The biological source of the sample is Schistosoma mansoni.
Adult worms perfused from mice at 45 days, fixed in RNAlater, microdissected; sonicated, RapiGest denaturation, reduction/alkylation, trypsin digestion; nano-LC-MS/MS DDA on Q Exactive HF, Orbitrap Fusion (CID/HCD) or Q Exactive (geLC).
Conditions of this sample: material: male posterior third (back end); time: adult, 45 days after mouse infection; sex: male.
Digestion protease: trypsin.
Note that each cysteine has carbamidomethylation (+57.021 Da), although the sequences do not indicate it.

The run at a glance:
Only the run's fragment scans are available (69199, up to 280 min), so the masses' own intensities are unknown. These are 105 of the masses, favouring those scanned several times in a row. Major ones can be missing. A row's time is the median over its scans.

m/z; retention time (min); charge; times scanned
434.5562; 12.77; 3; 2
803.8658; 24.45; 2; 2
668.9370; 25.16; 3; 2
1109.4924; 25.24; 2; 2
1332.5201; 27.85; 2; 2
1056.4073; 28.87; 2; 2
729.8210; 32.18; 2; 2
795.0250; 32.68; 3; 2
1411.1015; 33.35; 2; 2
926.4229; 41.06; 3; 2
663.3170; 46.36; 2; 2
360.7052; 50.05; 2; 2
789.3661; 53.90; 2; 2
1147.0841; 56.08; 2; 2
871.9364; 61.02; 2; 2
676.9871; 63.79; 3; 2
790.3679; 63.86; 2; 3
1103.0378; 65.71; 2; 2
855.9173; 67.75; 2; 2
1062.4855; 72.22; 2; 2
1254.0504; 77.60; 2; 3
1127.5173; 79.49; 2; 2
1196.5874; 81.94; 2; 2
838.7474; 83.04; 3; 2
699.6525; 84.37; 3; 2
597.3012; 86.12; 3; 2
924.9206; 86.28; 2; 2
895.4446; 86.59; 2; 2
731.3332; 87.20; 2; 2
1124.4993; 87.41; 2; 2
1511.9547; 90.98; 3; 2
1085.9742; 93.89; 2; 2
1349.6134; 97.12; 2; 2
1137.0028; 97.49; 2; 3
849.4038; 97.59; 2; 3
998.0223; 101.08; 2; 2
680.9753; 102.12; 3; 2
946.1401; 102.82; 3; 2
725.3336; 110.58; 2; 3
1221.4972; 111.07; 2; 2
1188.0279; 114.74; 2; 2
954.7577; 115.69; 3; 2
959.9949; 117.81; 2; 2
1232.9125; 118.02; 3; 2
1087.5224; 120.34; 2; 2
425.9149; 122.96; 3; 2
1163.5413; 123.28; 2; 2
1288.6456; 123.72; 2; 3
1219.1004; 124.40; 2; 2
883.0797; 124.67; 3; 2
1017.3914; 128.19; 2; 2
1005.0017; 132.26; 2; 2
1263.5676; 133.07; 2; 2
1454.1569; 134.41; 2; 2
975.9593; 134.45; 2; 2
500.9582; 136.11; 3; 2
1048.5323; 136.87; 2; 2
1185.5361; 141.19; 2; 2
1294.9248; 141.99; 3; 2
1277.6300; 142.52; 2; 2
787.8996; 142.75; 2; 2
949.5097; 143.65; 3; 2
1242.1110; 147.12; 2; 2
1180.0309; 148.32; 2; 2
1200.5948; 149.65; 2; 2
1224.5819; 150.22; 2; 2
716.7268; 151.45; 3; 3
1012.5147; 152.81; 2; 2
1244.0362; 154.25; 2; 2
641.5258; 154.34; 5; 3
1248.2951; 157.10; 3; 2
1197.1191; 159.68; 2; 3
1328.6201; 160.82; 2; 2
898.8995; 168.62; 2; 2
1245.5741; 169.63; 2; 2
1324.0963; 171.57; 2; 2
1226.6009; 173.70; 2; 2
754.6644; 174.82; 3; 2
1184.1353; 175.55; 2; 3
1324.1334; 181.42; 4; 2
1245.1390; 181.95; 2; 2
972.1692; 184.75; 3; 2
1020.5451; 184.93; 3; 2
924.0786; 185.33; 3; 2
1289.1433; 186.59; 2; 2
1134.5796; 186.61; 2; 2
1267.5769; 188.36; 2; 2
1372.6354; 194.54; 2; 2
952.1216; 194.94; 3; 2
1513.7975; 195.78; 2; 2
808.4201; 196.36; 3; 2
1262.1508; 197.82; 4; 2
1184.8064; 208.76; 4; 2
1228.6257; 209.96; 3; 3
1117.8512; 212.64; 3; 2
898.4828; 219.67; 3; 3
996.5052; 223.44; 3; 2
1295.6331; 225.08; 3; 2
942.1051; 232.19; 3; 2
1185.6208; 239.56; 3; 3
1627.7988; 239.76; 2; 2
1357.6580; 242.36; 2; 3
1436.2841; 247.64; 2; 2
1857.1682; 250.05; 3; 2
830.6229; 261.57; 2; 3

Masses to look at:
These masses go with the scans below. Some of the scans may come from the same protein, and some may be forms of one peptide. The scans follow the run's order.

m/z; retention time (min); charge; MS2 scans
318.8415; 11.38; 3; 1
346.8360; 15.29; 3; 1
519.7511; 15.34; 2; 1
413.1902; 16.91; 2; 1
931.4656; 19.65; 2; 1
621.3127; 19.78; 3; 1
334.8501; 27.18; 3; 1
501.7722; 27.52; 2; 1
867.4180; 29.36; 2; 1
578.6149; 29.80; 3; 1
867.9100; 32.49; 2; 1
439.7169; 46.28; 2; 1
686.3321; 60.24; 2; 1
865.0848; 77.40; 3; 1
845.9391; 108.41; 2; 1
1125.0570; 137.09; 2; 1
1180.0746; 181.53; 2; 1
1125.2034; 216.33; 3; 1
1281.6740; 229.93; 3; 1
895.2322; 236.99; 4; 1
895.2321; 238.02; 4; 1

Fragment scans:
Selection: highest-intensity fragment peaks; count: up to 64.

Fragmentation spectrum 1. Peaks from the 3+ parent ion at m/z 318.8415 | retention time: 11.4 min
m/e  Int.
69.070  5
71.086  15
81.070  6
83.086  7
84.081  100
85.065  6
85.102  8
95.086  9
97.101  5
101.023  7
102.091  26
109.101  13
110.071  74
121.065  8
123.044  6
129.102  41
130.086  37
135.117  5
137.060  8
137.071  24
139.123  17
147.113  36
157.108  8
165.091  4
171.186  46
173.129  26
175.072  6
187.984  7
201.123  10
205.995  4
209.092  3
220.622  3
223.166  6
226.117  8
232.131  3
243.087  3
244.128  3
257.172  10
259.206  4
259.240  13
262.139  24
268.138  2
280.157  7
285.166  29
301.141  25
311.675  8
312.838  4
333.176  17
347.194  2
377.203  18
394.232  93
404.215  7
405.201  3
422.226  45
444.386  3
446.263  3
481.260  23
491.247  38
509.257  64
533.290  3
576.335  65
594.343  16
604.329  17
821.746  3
Possible peptides:
1. RQHSLADK, near certain
Protein: Putative aquaporin-3 (G4V740)
Peak identities: 147.113 -> y(1) +K, 262.139 -> y(2) +D, 333.176 -> y(3) +A, 446.263 -> y(4) +L, 533.290 -> y(5) +S, 285.166 -> b(2) +RQ, 422.226 -> b(3) +H, 509.257 -> b(4) +S, 311.675 -> b(5)^2 +L, 347.194 -> b(6)^2 +A, 129.102 -> y(1)-H2O, 130.086 -> y(1)-NH3, 244.128 -> y(2)-H2O, 268.138 -> b(2)-NH3, 404.215 -> b(3)-H2O, 405.201 -> b(3)-NH3, 491.247 -> b(4)-H2O, 604.329 -> b(5)-H2O, 257.172 -> a(2), 394.232 -> a(3), 481.260 -> a(4), 312.838 -> p-H2O^3, 173.129 -> internal SL-CO, 201.123 -> internal SL, 84.081 -> Imm-K-NH3, 110.071 -> Imm-H

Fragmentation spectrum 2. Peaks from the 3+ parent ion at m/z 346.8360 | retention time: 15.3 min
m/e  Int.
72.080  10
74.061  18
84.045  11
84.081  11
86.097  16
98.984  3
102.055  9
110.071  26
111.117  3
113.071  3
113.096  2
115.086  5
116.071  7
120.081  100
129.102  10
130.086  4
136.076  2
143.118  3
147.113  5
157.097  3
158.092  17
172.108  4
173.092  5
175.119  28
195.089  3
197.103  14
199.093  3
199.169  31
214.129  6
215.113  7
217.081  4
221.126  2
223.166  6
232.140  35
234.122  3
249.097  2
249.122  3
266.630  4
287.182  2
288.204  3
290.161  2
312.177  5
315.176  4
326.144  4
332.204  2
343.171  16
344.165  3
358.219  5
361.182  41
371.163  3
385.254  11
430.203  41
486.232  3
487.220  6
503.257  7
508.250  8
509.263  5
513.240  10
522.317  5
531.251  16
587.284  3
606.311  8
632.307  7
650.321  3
Possible peptides:
1. GRTDTFEGR, near certain
Protein: Putative aquaporin-3 (G4V740)
Peak identities: 175.119 -> y(1) +R, 232.140 -> y(2) +G, 361.182 -> y(3) +E, 508.250 -> y(4) +F, 214.129 -> b(2) +GR, 315.176 -> b(3) +T, 158.092 -> b(3)^2, 430.203 -> b(4) +D, 531.251 -> b(5) +T, 215.113 -> y(2)-NH3, 343.171 -> y(3)-H2O, 197.103 -> b(2)-NH3, 513.240 -> b(5)-H2O, 287.182 -> a(3), 503.257 -> a(5), 217.081 -> internal TD, 221.126 -> internal TF-CO, 249.122 -> internal TF, 74.061 -> Imm-T, 84.045 -> Imm-E-H2O, 102.055 -> Imm-E, 120.081 -> Imm-F

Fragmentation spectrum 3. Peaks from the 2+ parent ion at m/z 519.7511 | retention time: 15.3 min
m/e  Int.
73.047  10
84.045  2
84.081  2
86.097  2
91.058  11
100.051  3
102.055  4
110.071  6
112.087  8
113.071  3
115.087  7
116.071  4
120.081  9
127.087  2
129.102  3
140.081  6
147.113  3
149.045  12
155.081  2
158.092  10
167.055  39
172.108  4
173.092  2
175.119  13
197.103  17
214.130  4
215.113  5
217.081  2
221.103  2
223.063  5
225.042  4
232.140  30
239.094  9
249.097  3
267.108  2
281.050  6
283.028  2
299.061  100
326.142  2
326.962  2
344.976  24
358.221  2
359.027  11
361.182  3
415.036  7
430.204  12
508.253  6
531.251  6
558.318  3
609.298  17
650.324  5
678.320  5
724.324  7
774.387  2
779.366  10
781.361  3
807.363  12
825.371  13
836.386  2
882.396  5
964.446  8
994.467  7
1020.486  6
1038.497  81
Same neutral mass as scan 2, at another charge and at about the same time. Recurring here: scan 2's b(2), b(4), b(5), y(1), y(2), y(3) and y(4).
Possible peptides:
1. GRTDTFEGR, near certain
Protein: Putative aquaporin-3 (G4V740)
Peak identities: 175.119 -> y(1) +R, 232.140 -> y(2) +G, 361.182 -> y(3) +E, 508.253 -> y(4) +F, 609.298 -> y(5) +T, 724.324 -> y(6) +D, 825.371 -> y(7) +T, 214.130 -> b(2) +GR, 430.204 -> b(4) +TD, 531.251 -> b(5) +T, 678.320 -> b(6) +F, 807.363 -> b(7) +E, 158.092 -> y(1)-NH3, 215.113 -> y(2)-NH3, 964.446 -> y(8)-NH3, 197.103 -> b(2)-NH3, 650.324 -> a(6), 779.366 -> a(7), 1038.497 -> p, 84.045 -> Imm-E-H2O, 102.055 -> Imm-E, 112.087 -> Imm-R-NH3, 120.081 -> Imm-F

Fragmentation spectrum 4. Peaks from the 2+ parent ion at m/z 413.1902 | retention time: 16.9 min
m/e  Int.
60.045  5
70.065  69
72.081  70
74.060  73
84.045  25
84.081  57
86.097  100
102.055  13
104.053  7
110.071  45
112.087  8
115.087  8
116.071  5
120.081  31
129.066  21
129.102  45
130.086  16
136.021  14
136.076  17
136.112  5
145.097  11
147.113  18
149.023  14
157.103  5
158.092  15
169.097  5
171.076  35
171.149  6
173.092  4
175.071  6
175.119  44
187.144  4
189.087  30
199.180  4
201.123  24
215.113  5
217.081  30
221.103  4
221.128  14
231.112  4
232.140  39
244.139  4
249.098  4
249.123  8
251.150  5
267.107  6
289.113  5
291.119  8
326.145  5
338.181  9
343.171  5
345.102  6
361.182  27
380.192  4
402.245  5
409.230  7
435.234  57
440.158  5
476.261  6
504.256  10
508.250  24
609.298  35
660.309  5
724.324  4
Relative to scan 2, the neutral mass is about 213.12 Da lighter. Recurring here: scan 2's y(1), y(2), y(3) and y(4). Moved by the same mass: that scan's b(4) to 217.081 (b(2) here).
Possible peptides:
1. TDTFEGR, near certain
Protein: Putative aquaporin-3 (G4V740)
Peak identities: 175.119 -> y(1) +R, 232.140 -> y(2) +G, 361.182 -> y(3) +E, 508.250 -> y(4) +F, 609.298 -> y(5) +T, 724.324 -> y(6) +D, 217.081 -> b(2) +TD, 158.092 -> y(1)-NH3, 215.113 -> y(2)-NH3, 343.171 -> y(3)-H2O, 74.060 -> a(1), 189.087 -> a(2), 84.045 -> Imm-E-H2O, 102.055 -> Imm-E, 112.087 -> Imm-R-NH3, 120.081 -> Imm-F

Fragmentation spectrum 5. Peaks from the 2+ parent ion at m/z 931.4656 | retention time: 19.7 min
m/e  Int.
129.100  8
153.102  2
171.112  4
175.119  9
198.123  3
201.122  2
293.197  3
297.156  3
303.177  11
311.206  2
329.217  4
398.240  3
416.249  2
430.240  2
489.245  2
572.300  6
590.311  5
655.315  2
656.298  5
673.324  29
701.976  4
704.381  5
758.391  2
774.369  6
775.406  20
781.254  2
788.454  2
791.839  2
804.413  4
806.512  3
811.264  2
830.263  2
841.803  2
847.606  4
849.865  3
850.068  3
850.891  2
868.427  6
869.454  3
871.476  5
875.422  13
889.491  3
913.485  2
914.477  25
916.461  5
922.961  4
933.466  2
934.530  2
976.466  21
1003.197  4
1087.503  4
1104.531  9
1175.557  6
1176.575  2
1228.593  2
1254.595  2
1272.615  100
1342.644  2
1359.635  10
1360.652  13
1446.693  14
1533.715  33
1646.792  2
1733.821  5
Possible peptides:
1. KSISSSPAQTTTPSGEQR, near certain
Protein: Putative aquaporin-3 (G4V740)
Peak identities: 175.119 -> y(1) +R, 303.177 -> y(2) +Q, 489.245 -> y(4) +GE, 673.324 -> y(6) +PS, 774.369 -> y(7) +T, 875.422 -> y(8) +T, 976.466 -> y(9) +T, 1104.531 -> y(10) +Q, 1175.557 -> y(11) +A, 1272.615 -> y(12) +P, 1359.635 -> y(13) +S, 1446.693 -> y(14) +S, 1533.715 -> y(15) +S, 1646.792 -> y(16) +I, 1733.821 -> y(17) +S, 329.217 -> b(3) +KSI, 416.249 -> b(4) +S, 590.311 -> b(6) +SS, 758.391 -> b(8) +PA, 655.315 -> y(6)-H2O, 656.298 -> y(6)-NH3, 1087.503 -> y(10)-NH3, 1254.595 -> y(12)-H2O, 1342.644 -> y(13)-NH3, 198.123 -> b(2)-H2O, 311.206 -> b(3)-H2O, 398.240 -> b(4)-H2O, 572.300 -> b(6)-H2O, 922.961 -> p-NH3^2, 201.122 -> internal SI, 297.156 -> internal PAQ

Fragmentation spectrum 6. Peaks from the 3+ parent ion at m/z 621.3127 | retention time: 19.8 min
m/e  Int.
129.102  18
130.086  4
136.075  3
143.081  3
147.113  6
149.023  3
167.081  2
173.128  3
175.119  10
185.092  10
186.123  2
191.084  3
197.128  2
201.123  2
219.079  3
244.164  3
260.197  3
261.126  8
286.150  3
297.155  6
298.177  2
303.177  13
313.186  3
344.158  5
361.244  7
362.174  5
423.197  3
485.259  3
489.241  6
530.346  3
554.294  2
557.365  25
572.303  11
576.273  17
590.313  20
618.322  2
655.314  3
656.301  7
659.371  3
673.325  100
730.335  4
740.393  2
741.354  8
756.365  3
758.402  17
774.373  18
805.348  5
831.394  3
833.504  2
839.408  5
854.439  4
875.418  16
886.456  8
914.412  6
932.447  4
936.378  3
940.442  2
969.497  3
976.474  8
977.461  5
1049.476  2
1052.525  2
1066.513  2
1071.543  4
Same neutral mass as scan 5, at another charge and at about the same time. Shared peaks include that scan's b(8), y(1), y(2), y(4), y(6), y(7), y(8) and y(9).
Possible peptides:
1. KSISSSPAQTTTPSGEQR, near certain
Protein: Putative aquaporin-3 (G4V740)
Peak identities: 175.119 -> y(1) +R, 303.177 -> y(2) +Q, 489.241 -> y(4) +GE, 576.273 -> y(5) +S, 673.325 -> y(6) +P, 774.373 -> y(7) +T, 875.418 -> y(8) +T, 976.474 -> y(9) +T, 590.313 -> b(6), 758.402 -> b(8) +PA, 886.456 -> b(9) +Q, 286.150 -> y(2)-NH3, 655.314 -> y(6)-H2O, 656.301 -> y(6)-NH3, 756.365 -> y(7)-H2O, 572.303 -> b(6)-H2O, 740.393 -> b(8)-H2O, 969.497 -> b(10)-H2O, 167.081 -> internal SP-H2O, 173.128 -> internal SI-CO, 185.092 -> internal SP, 201.123 -> internal SI, 297.155 -> internal PAQ

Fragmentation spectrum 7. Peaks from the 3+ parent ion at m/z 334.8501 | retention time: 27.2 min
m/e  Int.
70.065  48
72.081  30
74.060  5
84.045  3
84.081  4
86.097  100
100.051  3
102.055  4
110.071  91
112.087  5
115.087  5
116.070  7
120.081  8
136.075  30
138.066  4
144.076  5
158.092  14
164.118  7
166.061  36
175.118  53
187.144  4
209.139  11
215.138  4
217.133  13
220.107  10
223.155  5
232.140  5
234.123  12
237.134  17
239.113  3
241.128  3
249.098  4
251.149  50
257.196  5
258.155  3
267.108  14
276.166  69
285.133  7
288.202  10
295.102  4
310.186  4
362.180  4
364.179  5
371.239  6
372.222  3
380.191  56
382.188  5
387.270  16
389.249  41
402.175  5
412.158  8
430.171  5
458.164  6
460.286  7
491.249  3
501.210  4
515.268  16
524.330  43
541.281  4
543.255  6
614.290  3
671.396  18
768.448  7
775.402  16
Possible peptides:
1. IHEYALTR, near certain
Protein: Putative aquaporin-3 (G4V740)
Peak identities: 175.118 -> y(1) +R, 276.166 -> y(2) +T, 389.249 -> y(3) +L, 460.286 -> y(4) +A, 251.149 -> b(2) +IH, 380.191 -> b(3) +E, 543.255 -> b(4) +Y, 614.290 -> b(5) +A, 158.092 -> y(1)-NH3, 258.155 -> y(2)-H2O, 371.239 -> y(3)-H2O, 372.222 -> y(3)-NH3, 362.180 -> b(3)-H2O, 223.155 -> a(2), 187.144 -> internal LT-CO, 215.138 -> internal LT, 239.113 -> internal HE-CO, 249.098 -> internal HE-H2O, 267.108 -> internal HE, 412.158 -> internal HEY-H2O, 430.171 -> internal HEY, 501.210 -> internal HEYA, 74.060 -> Imm-T, 84.045 -> Imm-E-H2O, 86.097 -> Imm-L/I, 102.055 -> Imm-E, 110.071 -> Imm-H, 112.087 -> Imm-R-NH3, 136.075 -> Imm-Y

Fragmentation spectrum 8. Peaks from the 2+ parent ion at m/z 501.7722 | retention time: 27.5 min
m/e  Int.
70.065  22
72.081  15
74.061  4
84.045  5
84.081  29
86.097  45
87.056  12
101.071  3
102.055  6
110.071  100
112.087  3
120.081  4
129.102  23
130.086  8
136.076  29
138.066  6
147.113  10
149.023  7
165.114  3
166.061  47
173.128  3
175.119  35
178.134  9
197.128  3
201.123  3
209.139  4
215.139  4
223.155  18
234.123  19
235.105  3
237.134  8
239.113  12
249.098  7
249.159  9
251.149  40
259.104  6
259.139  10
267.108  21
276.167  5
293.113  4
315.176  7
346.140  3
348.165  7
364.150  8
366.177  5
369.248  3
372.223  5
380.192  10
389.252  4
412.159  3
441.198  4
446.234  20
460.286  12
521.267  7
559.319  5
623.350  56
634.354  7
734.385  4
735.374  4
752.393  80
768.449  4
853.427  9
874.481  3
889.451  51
The same neutral mass as scan 7, at another charge and at about the same time. Recurring here: scan 7's b(2), b(3), y(1), y(2), y(3) and y(4).
Possible peptides:
1. IHEYALTR, near certain
Protein: Putative aquaporin-3 (G4V740)
Peak identities: 175.119 -> y(1) +R, 276.167 -> y(2) +T, 389.252 -> y(3) +L, 460.286 -> y(4) +A, 623.350 -> y(5) +Y, 752.393 -> y(6) +E, 889.451 -> y(7) +H, 251.149 -> b(2) +IH, 380.192 -> b(3) +E, 259.139 -> y(2)-NH3, 372.223 -> y(3)-NH3, 734.385 -> y(6)-H2O, 223.155 -> a(2), 197.128 -> internal LT-H2O, 215.139 -> internal LT, 239.113 -> internal HE-CO, 249.098 -> internal HE-H2O, 267.108 -> internal HE, 293.113 -> internal EY, 346.140 -> internal EYA-H2O, 364.150 -> internal EYA, 74.061 -> Imm-T, 84.045 -> Imm-E-H2O, 86.097 -> Imm-L/I, 102.055 -> Imm-E, 110.071 -> Imm-H, 112.087 -> Imm-R-NH3, 136.076 -> Imm-Y

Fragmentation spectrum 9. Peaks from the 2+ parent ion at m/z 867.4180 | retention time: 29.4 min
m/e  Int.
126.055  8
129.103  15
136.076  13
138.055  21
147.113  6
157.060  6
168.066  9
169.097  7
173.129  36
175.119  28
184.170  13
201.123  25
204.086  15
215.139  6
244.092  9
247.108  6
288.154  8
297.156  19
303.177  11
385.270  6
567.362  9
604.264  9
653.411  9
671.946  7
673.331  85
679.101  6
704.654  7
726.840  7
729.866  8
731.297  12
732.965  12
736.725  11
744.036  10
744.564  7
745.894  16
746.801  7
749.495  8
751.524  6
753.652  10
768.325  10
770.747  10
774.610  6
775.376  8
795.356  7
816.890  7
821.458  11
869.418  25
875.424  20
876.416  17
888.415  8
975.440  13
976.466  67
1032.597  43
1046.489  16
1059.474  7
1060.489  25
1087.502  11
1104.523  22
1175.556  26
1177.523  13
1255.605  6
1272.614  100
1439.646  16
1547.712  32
Compared with scan 6, the neutral mass is about 128.09 Da lighter. Shared peaks include that scan's y(1), y(2), y(6), y(8) and y(9).
Possible peptides:
1. SISSSPAQTTTPSGEQR, near certain
Protein: Putative aquaporin-3 (G4V740)
Peak identities: 175.119 -> y(1) +R, 303.177 -> y(2) +Q, 673.331 -> y(6), 875.424 -> y(8) +TT, 976.466 -> y(9) +T, 1104.523 -> y(10) +Q, 1175.556 -> y(11) +A, 1272.614 -> y(12) +P, 201.123 -> b(2) +SI, 288.154 -> b(3) +S, 1087.502 -> y(10)-NH3, 173.129 -> a(2), 169.097 -> internal PA, 297.156 -> internal PAQ

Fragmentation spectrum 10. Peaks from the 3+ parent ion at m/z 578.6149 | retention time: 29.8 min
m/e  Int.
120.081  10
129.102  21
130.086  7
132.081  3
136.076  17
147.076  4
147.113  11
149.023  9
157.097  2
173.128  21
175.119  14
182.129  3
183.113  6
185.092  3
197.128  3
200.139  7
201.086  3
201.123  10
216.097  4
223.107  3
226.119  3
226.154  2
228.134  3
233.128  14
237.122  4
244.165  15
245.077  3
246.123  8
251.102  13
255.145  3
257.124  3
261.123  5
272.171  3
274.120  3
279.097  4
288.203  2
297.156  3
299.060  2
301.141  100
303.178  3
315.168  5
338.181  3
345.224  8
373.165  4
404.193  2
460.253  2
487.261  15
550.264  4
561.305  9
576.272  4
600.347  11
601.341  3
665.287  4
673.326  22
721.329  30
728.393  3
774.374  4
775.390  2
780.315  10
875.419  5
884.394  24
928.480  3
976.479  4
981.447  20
The same neutral mass as scan 9, in a different charge state and at about the same time. Recurring here: scan 9's b(2), y(1), y(2), y(6) and y(8).
Possible peptides:
1. SISSSPAQTTTPSGEQR, near certain
Protein: Putative aquaporin-3 (G4V740)
Peak identities: 175.119 -> y(1) +R, 303.178 -> y(2) +Q, 576.272 -> y(5) +SGE, 673.326 -> y(6) +P, 774.374 -> y(7) +T, 875.419 -> y(8) +T, 201.123 -> b(2) +SI, 183.113 -> b(2)-H2O, 173.128 -> a(2)
Another precursor seems to contribute: SSPYCTDVAR/2 at m/z 578.26, with 345.224 -> y(3), 460.253 -> y(4), 721.329 -> y(6), 884.394 -> y(7), 981.447 -> y(8)

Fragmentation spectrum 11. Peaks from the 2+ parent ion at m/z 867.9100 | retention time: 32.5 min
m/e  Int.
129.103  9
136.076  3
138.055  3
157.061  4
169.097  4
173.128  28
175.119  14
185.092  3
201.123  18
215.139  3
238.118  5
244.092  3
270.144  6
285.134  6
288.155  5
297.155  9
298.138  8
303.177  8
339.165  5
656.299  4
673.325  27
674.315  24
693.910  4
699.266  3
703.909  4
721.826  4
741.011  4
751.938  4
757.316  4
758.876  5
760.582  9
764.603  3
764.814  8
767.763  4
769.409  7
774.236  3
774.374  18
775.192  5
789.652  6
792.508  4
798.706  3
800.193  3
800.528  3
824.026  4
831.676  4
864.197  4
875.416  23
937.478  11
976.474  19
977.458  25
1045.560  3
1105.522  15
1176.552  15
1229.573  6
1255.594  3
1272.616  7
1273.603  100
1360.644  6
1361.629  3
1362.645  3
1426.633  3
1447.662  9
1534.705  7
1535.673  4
Compared with scan 10, this peptide measures about 0.98 Da heavier. The peaks in common include that scan's b(2), y(1), y(2), y(6), y(7) and y(8).
Possible peptides:
1. SISSSPAQ[+0.9840]TTTPSGEQR, near certain
Protein: Putative aquaporin-3 (G4V740)
Peak identities: 175.119 -> y(1) +R, 303.177 -> y(2) +Q, 673.325 -> y(6), 774.374 -> y(7) +T, 875.416 -> y(8) +T, 976.474 -> y(9) +T, 1105.522 -> y(10) +Q[+0.9840], 1176.552 -> y(11) +A, 1273.603 -> y(12) +P, 1360.644 -> y(13) +S, 1447.662 -> y(14) +S, 1534.705 -> y(15) +S, 201.123 -> b(2) +SI, 288.155 -> b(3) +S, 656.299 -> y(6)-NH3, 1255.594 -> y(12)-H2O, 270.144 -> b(3)-H2O, 173.128 -> a(2), 169.097 -> internal PA, 185.092 -> internal SP, 298.138 -> internal PAQ[+0.9840]

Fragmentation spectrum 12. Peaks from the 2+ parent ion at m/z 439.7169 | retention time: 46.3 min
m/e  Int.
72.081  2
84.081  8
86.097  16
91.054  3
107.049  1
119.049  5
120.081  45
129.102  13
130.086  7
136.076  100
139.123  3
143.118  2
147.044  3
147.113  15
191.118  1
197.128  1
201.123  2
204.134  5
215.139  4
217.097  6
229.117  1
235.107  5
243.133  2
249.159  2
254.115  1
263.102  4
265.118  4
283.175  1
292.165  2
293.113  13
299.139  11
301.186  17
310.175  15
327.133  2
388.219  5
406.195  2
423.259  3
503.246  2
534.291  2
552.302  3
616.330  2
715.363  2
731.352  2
Possible peptides:
1. FDLDSPGK, near certain
Protein: Putative aquaporin-3 (G4V740)
Peak identities: 147.113 -> y(1) +K, 204.134 -> y(2) +G, 301.186 -> y(3) +P, 388.219 -> y(4) +S, 503.246 -> y(5) +D, 616.330 -> y(6) +L, 731.352 -> y(7) +D, 263.102 -> b(2) +FD, 129.102 -> y(1)-H2O, 130.086 -> y(1)-NH3, 283.175 -> y(3)-H2O, 235.107 -> a(2), 84.081 -> Imm-K-NH3, 86.097 -> Imm-L/I, 120.081 -> Imm-F

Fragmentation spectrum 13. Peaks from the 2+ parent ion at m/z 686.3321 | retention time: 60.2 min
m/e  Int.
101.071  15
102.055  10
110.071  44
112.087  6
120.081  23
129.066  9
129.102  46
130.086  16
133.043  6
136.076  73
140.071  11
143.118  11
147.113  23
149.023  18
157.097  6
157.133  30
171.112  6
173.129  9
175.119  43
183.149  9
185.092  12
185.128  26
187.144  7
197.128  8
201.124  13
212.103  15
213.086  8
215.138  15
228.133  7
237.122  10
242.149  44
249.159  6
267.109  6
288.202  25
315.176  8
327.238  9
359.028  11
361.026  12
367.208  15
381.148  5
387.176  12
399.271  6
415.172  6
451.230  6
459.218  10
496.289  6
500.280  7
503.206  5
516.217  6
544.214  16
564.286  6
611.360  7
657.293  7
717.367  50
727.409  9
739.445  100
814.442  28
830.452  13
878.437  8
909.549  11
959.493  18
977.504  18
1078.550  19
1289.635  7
Possible peptides:
1. QTTYSNIM[+15.9949]ELR, very likely
Protein: ATP-dependent 6-phosphofructokinase (G4VKA6)
Peak identities: 175.119 -> y(1) +R, 288.202 -> y(2) +L, 564.286 -> y(4) +M[+15.9949]E, 878.437 -> y(7) +SNI, 500.280 -> y(4)-CH4SO, 727.409 -> y(6)-CH4SO, 814.442 -> y(7)-CH4SO, 977.504 -> y(8)-CH4SO, 1078.550 -> y(9)-CH4SO, 212.103 -> b(2)-H2O, 213.086 -> b(2)-NH3, 101.071 -> a(1), 102.055 -> Imm-E, 112.087 -> Imm-R-NH3, 136.076 -> Imm-Y

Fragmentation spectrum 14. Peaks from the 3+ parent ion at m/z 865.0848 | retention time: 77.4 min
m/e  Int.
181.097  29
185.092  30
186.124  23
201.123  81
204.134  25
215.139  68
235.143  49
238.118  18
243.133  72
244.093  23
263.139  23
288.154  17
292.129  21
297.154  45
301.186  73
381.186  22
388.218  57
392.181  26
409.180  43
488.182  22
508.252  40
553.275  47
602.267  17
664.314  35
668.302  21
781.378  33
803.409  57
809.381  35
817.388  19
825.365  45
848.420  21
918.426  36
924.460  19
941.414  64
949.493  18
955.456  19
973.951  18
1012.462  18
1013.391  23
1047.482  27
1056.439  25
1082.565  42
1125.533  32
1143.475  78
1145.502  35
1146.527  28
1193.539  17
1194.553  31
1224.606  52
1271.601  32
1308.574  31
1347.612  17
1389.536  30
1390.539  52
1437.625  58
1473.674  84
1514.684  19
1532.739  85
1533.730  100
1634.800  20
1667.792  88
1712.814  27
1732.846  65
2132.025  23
Against scan 9, this peptide measures about 859.41 Da heavier. Shared peaks include scan 9's b(2) and b(3). Shifted by that mass: that scan's y(6) to 1532.739 (y(14) here), y(12) to 2132.025 (y(20) here).
Possible peptides:
1. SISSSPAQTTTPSGEQRFDLDSPGK, very likely
Protein: Putative aquaporin-3 (G4V740)
Peak identities: 204.134 -> y(2) +GK, 301.186 -> y(3) +P, 388.218 -> y(4) +S, 1532.739 -> y(14), 817.388 -> y(15)^2 +T, 2132.025 -> y(20), 201.123 -> b(2) +SI, 288.154 -> b(3) +S, 186.124 -> y(2)-H2O, 973.951 -> y(18)-NH3^2, 1533.730 -> y(14) 13C

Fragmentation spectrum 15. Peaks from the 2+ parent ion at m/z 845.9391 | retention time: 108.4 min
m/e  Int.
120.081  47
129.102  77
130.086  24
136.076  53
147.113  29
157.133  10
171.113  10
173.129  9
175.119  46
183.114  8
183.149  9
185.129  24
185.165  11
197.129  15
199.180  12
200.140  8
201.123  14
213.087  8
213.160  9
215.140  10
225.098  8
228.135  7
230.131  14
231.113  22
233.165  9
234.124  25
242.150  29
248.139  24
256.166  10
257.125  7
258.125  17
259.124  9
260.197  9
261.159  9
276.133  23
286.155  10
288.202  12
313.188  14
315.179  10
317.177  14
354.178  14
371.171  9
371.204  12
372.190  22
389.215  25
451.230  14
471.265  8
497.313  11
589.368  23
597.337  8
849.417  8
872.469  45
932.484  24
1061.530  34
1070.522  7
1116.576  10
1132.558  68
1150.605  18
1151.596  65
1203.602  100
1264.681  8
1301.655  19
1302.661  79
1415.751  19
Possible peptides:
1. QFIVAAENNDLSTIR, near certain
Protein: Putative fetal globin-inducing factor (G4VK61)
Peak identities: 175.119 -> y(1) +R, 288.202 -> y(2) +I, 589.368 -> y(5) +LST, 932.484 -> y(8) +NND, 1061.530 -> y(9) +E, 1132.558 -> y(10) +A, 1203.602 -> y(11) +A, 1302.661 -> y(12) +V, 1415.751 -> y(13) +I, 276.133 -> b(2) +QF, 389.215 -> b(3) +I, 258.125 -> b(2)-H2O, 371.204 -> b(3)-H2O, 372.190 -> b(3)-NH3, 471.265 -> b(4)-NH3, 248.139 -> a(2), 171.113 -> internal VA, 173.129 -> internal LS-CO, 183.114 -> internal LS-H2O, 185.165 -> internal IV-CO, 197.129 -> internal TI-H2O, 201.123 -> internal LS, 213.160 -> internal IV, 215.140 -> internal TI, 233.165 -> internal FI-CO, 242.150 -> internal VAA, 261.159 -> internal FI, 120.081 -> Imm-F

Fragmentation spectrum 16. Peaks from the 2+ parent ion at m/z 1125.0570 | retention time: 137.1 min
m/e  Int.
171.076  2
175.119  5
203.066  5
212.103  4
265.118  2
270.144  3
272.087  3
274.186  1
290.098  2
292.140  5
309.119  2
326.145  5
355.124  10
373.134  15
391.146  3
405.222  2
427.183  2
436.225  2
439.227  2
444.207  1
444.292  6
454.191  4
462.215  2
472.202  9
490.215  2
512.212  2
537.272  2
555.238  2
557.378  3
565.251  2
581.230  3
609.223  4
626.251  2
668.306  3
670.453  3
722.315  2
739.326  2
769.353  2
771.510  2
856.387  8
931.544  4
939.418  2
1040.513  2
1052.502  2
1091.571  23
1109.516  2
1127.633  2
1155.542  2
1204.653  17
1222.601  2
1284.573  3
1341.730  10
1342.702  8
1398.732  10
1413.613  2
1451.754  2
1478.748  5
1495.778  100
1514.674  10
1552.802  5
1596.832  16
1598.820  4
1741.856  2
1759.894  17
Possible peptides:
1. SDSTVYTPGHLCCTLIGIVR, near certain
Protein: ATP-dependent 6-phosphofructokinase (G4VKA6)
Peak identities: 175.119 -> y(1) +R, 274.186 -> y(2) +V, 444.292 -> y(4) +GI, 557.378 -> y(5) +I, 670.453 -> y(6) +L, 771.510 -> y(7) +T, 931.544 -> y(8) +C, 1091.571 -> y(9) +C, 1204.653 -> y(10) +L, 1398.732 -> y(12) +GH, 1495.778 -> y(13) +P, 1596.832 -> y(14) +T, 1759.894 -> y(15) +Y, 203.066 -> b(2) +SD, 290.098 -> b(3) +S, 391.146 -> b(4) +T, 490.215 -> b(5) +V, 1478.748 -> y(13)-NH3, 272.087 -> b(3)-H2O, 373.134 -> b(4)-H2O, 472.202 -> b(5)-H2O, 265.118 -> internal YT, 292.140 -> internal PGH, 405.222 -> internal PGHL, 565.251 -> internal PGHLC

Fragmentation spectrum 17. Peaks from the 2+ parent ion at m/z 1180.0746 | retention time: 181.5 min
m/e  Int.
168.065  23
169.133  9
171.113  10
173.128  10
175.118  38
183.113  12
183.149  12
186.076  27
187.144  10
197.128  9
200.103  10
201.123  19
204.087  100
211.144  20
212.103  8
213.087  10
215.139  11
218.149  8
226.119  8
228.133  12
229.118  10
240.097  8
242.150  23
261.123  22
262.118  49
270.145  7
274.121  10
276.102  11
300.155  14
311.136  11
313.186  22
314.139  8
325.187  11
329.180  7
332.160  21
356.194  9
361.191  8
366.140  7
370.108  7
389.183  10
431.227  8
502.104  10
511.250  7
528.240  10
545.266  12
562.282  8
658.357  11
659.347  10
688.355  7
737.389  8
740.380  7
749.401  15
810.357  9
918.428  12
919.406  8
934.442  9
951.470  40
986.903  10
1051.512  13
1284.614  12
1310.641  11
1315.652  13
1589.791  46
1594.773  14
Possible peptides: unknown

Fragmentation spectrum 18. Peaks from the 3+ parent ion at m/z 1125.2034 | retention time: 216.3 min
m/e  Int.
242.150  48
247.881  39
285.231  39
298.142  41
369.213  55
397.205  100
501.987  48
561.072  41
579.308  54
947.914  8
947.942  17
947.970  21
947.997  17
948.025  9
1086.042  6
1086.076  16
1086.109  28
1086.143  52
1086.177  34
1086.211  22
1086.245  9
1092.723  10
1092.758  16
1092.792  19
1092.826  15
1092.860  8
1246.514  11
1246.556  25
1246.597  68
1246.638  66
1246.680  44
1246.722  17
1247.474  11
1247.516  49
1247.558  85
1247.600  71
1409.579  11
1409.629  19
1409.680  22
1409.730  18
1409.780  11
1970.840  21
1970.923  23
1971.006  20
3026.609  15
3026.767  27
Possible peptides: no confident match

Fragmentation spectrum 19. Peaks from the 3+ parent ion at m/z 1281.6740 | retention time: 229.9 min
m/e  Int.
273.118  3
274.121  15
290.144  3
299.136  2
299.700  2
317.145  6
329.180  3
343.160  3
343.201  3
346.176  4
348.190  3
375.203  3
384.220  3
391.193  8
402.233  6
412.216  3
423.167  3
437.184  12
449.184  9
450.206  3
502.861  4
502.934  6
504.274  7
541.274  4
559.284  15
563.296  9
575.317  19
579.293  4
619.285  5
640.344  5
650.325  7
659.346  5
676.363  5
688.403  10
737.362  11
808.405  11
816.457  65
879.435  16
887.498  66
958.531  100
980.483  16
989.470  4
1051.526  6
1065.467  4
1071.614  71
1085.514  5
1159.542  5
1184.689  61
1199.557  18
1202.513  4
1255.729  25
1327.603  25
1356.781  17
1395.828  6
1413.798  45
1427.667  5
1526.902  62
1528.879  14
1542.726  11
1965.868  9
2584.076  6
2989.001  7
Possible peptides:
1. TTGGIFVTNPGASHLTCFLDQVLGTALLAAGALAITDR, very likely
Protein: Putative aquaporin-3 (G4V740)
Peak identities: 290.144 -> y(2) +DR, 391.193 -> y(3) +T, 504.274 -> y(4) +I, 575.317 -> y(5) +A, 688.403 -> y(6) +L, 816.457 -> y(8) +GA, 887.498 -> y(9) +A, 958.531 -> y(10) +A, 1071.614 -> y(11) +L, 1184.689 -> y(12) +L, 1255.729 -> y(13) +A, 1356.781 -> y(14) +T, 1413.798 -> y(15) +G, 1526.902 -> y(16) +L, 317.145 -> b(4), 676.363 -> b(7) +IFV, 273.118 -> y(2)-NH3, 299.136 -> b(4)-H2O, 412.216 -> b(5)-H2O, 559.284 -> b(6)-H2O, 329.180 -> internal TGGI, 343.160 -> internal DQV, 348.190 -> internal FVT, 375.203 -> internal GGIF, 450.206 -> internal PGASH, 563.296 -> internal PGASHL

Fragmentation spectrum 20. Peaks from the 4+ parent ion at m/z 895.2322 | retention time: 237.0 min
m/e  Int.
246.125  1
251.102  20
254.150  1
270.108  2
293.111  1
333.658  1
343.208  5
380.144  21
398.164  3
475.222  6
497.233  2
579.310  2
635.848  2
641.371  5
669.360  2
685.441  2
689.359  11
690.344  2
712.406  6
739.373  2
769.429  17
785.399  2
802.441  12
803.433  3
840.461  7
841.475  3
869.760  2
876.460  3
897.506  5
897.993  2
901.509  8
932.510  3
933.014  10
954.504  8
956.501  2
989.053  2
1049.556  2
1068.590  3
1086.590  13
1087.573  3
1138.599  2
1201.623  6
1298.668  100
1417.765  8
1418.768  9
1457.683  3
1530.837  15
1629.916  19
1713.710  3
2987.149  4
Possible peptides:
1. LPDYLHPLHLAFLVYALVGCFALNAGAALNPAR, toss-up
2. IPDYLHPLHLAFLVYAIVGCFALNAGAALNPAR, toss-up
I/L variants: identical fragment masses.
Protein: Putative aquaporin-3 (G4V740)
Peak identities (top candidate): 343.208 -> y(3) +PAR, 641.371 -> y(6) +ALN, 712.406 -> y(7) +A, 769.429 -> y(8) +G, 840.461 -> y(9) +A, 954.504 -> y(10) +N, 739.373 -> b(6), 635.848 -> b(11)^2, 1417.765 -> b(12) +F, 1530.837 -> b(13) +L, 1629.916 -> b(14) +V, 932.510 -> b(16)^2 +YA, 989.053 -> b(17)^2 +L, 1418.768 -> b(12) 13C

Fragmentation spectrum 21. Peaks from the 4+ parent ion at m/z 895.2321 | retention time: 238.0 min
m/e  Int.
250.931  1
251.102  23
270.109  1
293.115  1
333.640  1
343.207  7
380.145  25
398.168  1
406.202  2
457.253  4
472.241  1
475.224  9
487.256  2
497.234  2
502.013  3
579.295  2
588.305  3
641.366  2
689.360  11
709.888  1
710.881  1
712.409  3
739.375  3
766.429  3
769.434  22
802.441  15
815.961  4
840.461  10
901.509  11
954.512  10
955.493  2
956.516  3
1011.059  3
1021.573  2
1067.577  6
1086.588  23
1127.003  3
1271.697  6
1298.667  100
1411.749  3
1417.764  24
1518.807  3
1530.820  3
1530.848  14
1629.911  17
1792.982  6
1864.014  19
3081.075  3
Possible peptides:
1. LPDYLHPLHLAFLVYALVGCFALNAGAALNPAR, toss-up
2. IPDYLHPLHLAFLVYAIVGCFALNAGAALNPAR, toss-up
I/L variants: identical fragment masses.
Protein: Putative aquaporin-3 (G4V740)
Peak identities (top candidate): 343.207 -> y(3) +PAR, 457.253 -> y(4) +N, 641.366 -> y(6) +AL, 712.409 -> y(7) +A, 769.434 -> y(8) +G, 840.461 -> y(9) +A, 954.512 -> y(10) +N, 1067.577 -> y(11) +L, 739.375 -> b(6), 1086.588 -> b(9) +PLH, 1417.764 -> b(12) +LAF, 1530.848 -> b(13) +L, 1629.911 -> b(14) +V, 1792.982 -> b(15) +Y, 1864.014 -> b(16) +A, 1411.749 -> y(27)-NH3^2

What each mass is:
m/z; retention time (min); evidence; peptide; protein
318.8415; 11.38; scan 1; RQHSLADK; Putative aquaporin-3 (G4V740)
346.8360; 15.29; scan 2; GRTDTFEGR; Putative aquaporin-3 (G4V740)
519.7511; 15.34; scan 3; GRTDTFEGR; Putative aquaporin-3 (G4V740)
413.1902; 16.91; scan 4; TDTFEGR; Putative aquaporin-3 (G4V740)
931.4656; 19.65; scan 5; KSISSSPAQTTTPSGEQR; Putative aquaporin-3 (G4V740)
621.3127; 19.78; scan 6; KSISSSPAQTTTPSGEQR; Putative aquaporin-3 (G4V740)
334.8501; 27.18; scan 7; IHEYALTR; Putative aquaporin-3 (G4V740)
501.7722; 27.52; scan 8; IHEYALTR; Putative aquaporin-3 (G4V740)
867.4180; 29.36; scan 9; SISSSPAQTTTPSGEQR; Putative aquaporin-3 (G4V740)
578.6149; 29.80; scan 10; SISSSPAQTTTPSGEQR; Putative aquaporin-3 (G4V740)
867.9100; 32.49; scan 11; SISSSPAQ[+0.9840]TTTPSGEQR; Putative aquaporin-3 (G4V740)
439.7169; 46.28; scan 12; FDLDSPGK; Putative aquaporin-3 (G4V740)
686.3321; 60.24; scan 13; QTTYSNIM[+15.9949]ELR; ATP-dependent 6-phosphofructokinase (G4VKA6)
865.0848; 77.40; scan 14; SISSSPAQTTTPSGEQRFDLDSPGK; Putative aquaporin-3 (G4V740)
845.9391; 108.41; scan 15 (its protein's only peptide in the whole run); QFIVAAENNDLSTIR; Putative fetal globin-inducing factor (G4VK61) (rests on one peptide)
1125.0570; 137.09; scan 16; SDSTVYTPGHLCCTLIGIVR; ATP-dependent 6-phosphofructokinase (G4VKA6)
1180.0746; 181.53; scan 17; unassigned; -
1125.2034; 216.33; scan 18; unassigned; -
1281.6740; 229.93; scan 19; TTGGIFVTNPGASHLTCFLDQVLGTALLAAGALAITDR; Putative aquaporin-3 (G4V740)
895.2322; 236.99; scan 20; LPDYLHPLHLAFLVYALVGCFALNAGAALNPAR (I or L uncertain); Putative aquaporin-3 (G4V740)
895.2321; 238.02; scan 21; LPDYLHPLHLAFLVYALVGCFALNAGAALNPAR (I or L uncertain); Putative aquaporin-3 (G4V740)

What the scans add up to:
- Scans 1, 2, 3, 4, 5, 6, 7, 8, 9, 10, 11, 12, 14, 19, 20 and 21: 10 peptides of Putative aquaporin-3 (G4V740). These scans cover residues 2-10, 14-21, 138-145, 154-191, 196-228 and 282-307 of its 317 residues.
- Scans 13 and 16: 2 peptides of ATP-dependent 6-phosphofructokinase (G4VKA6). These scans cover residues 718-737 and 739-749 of its 793 residues.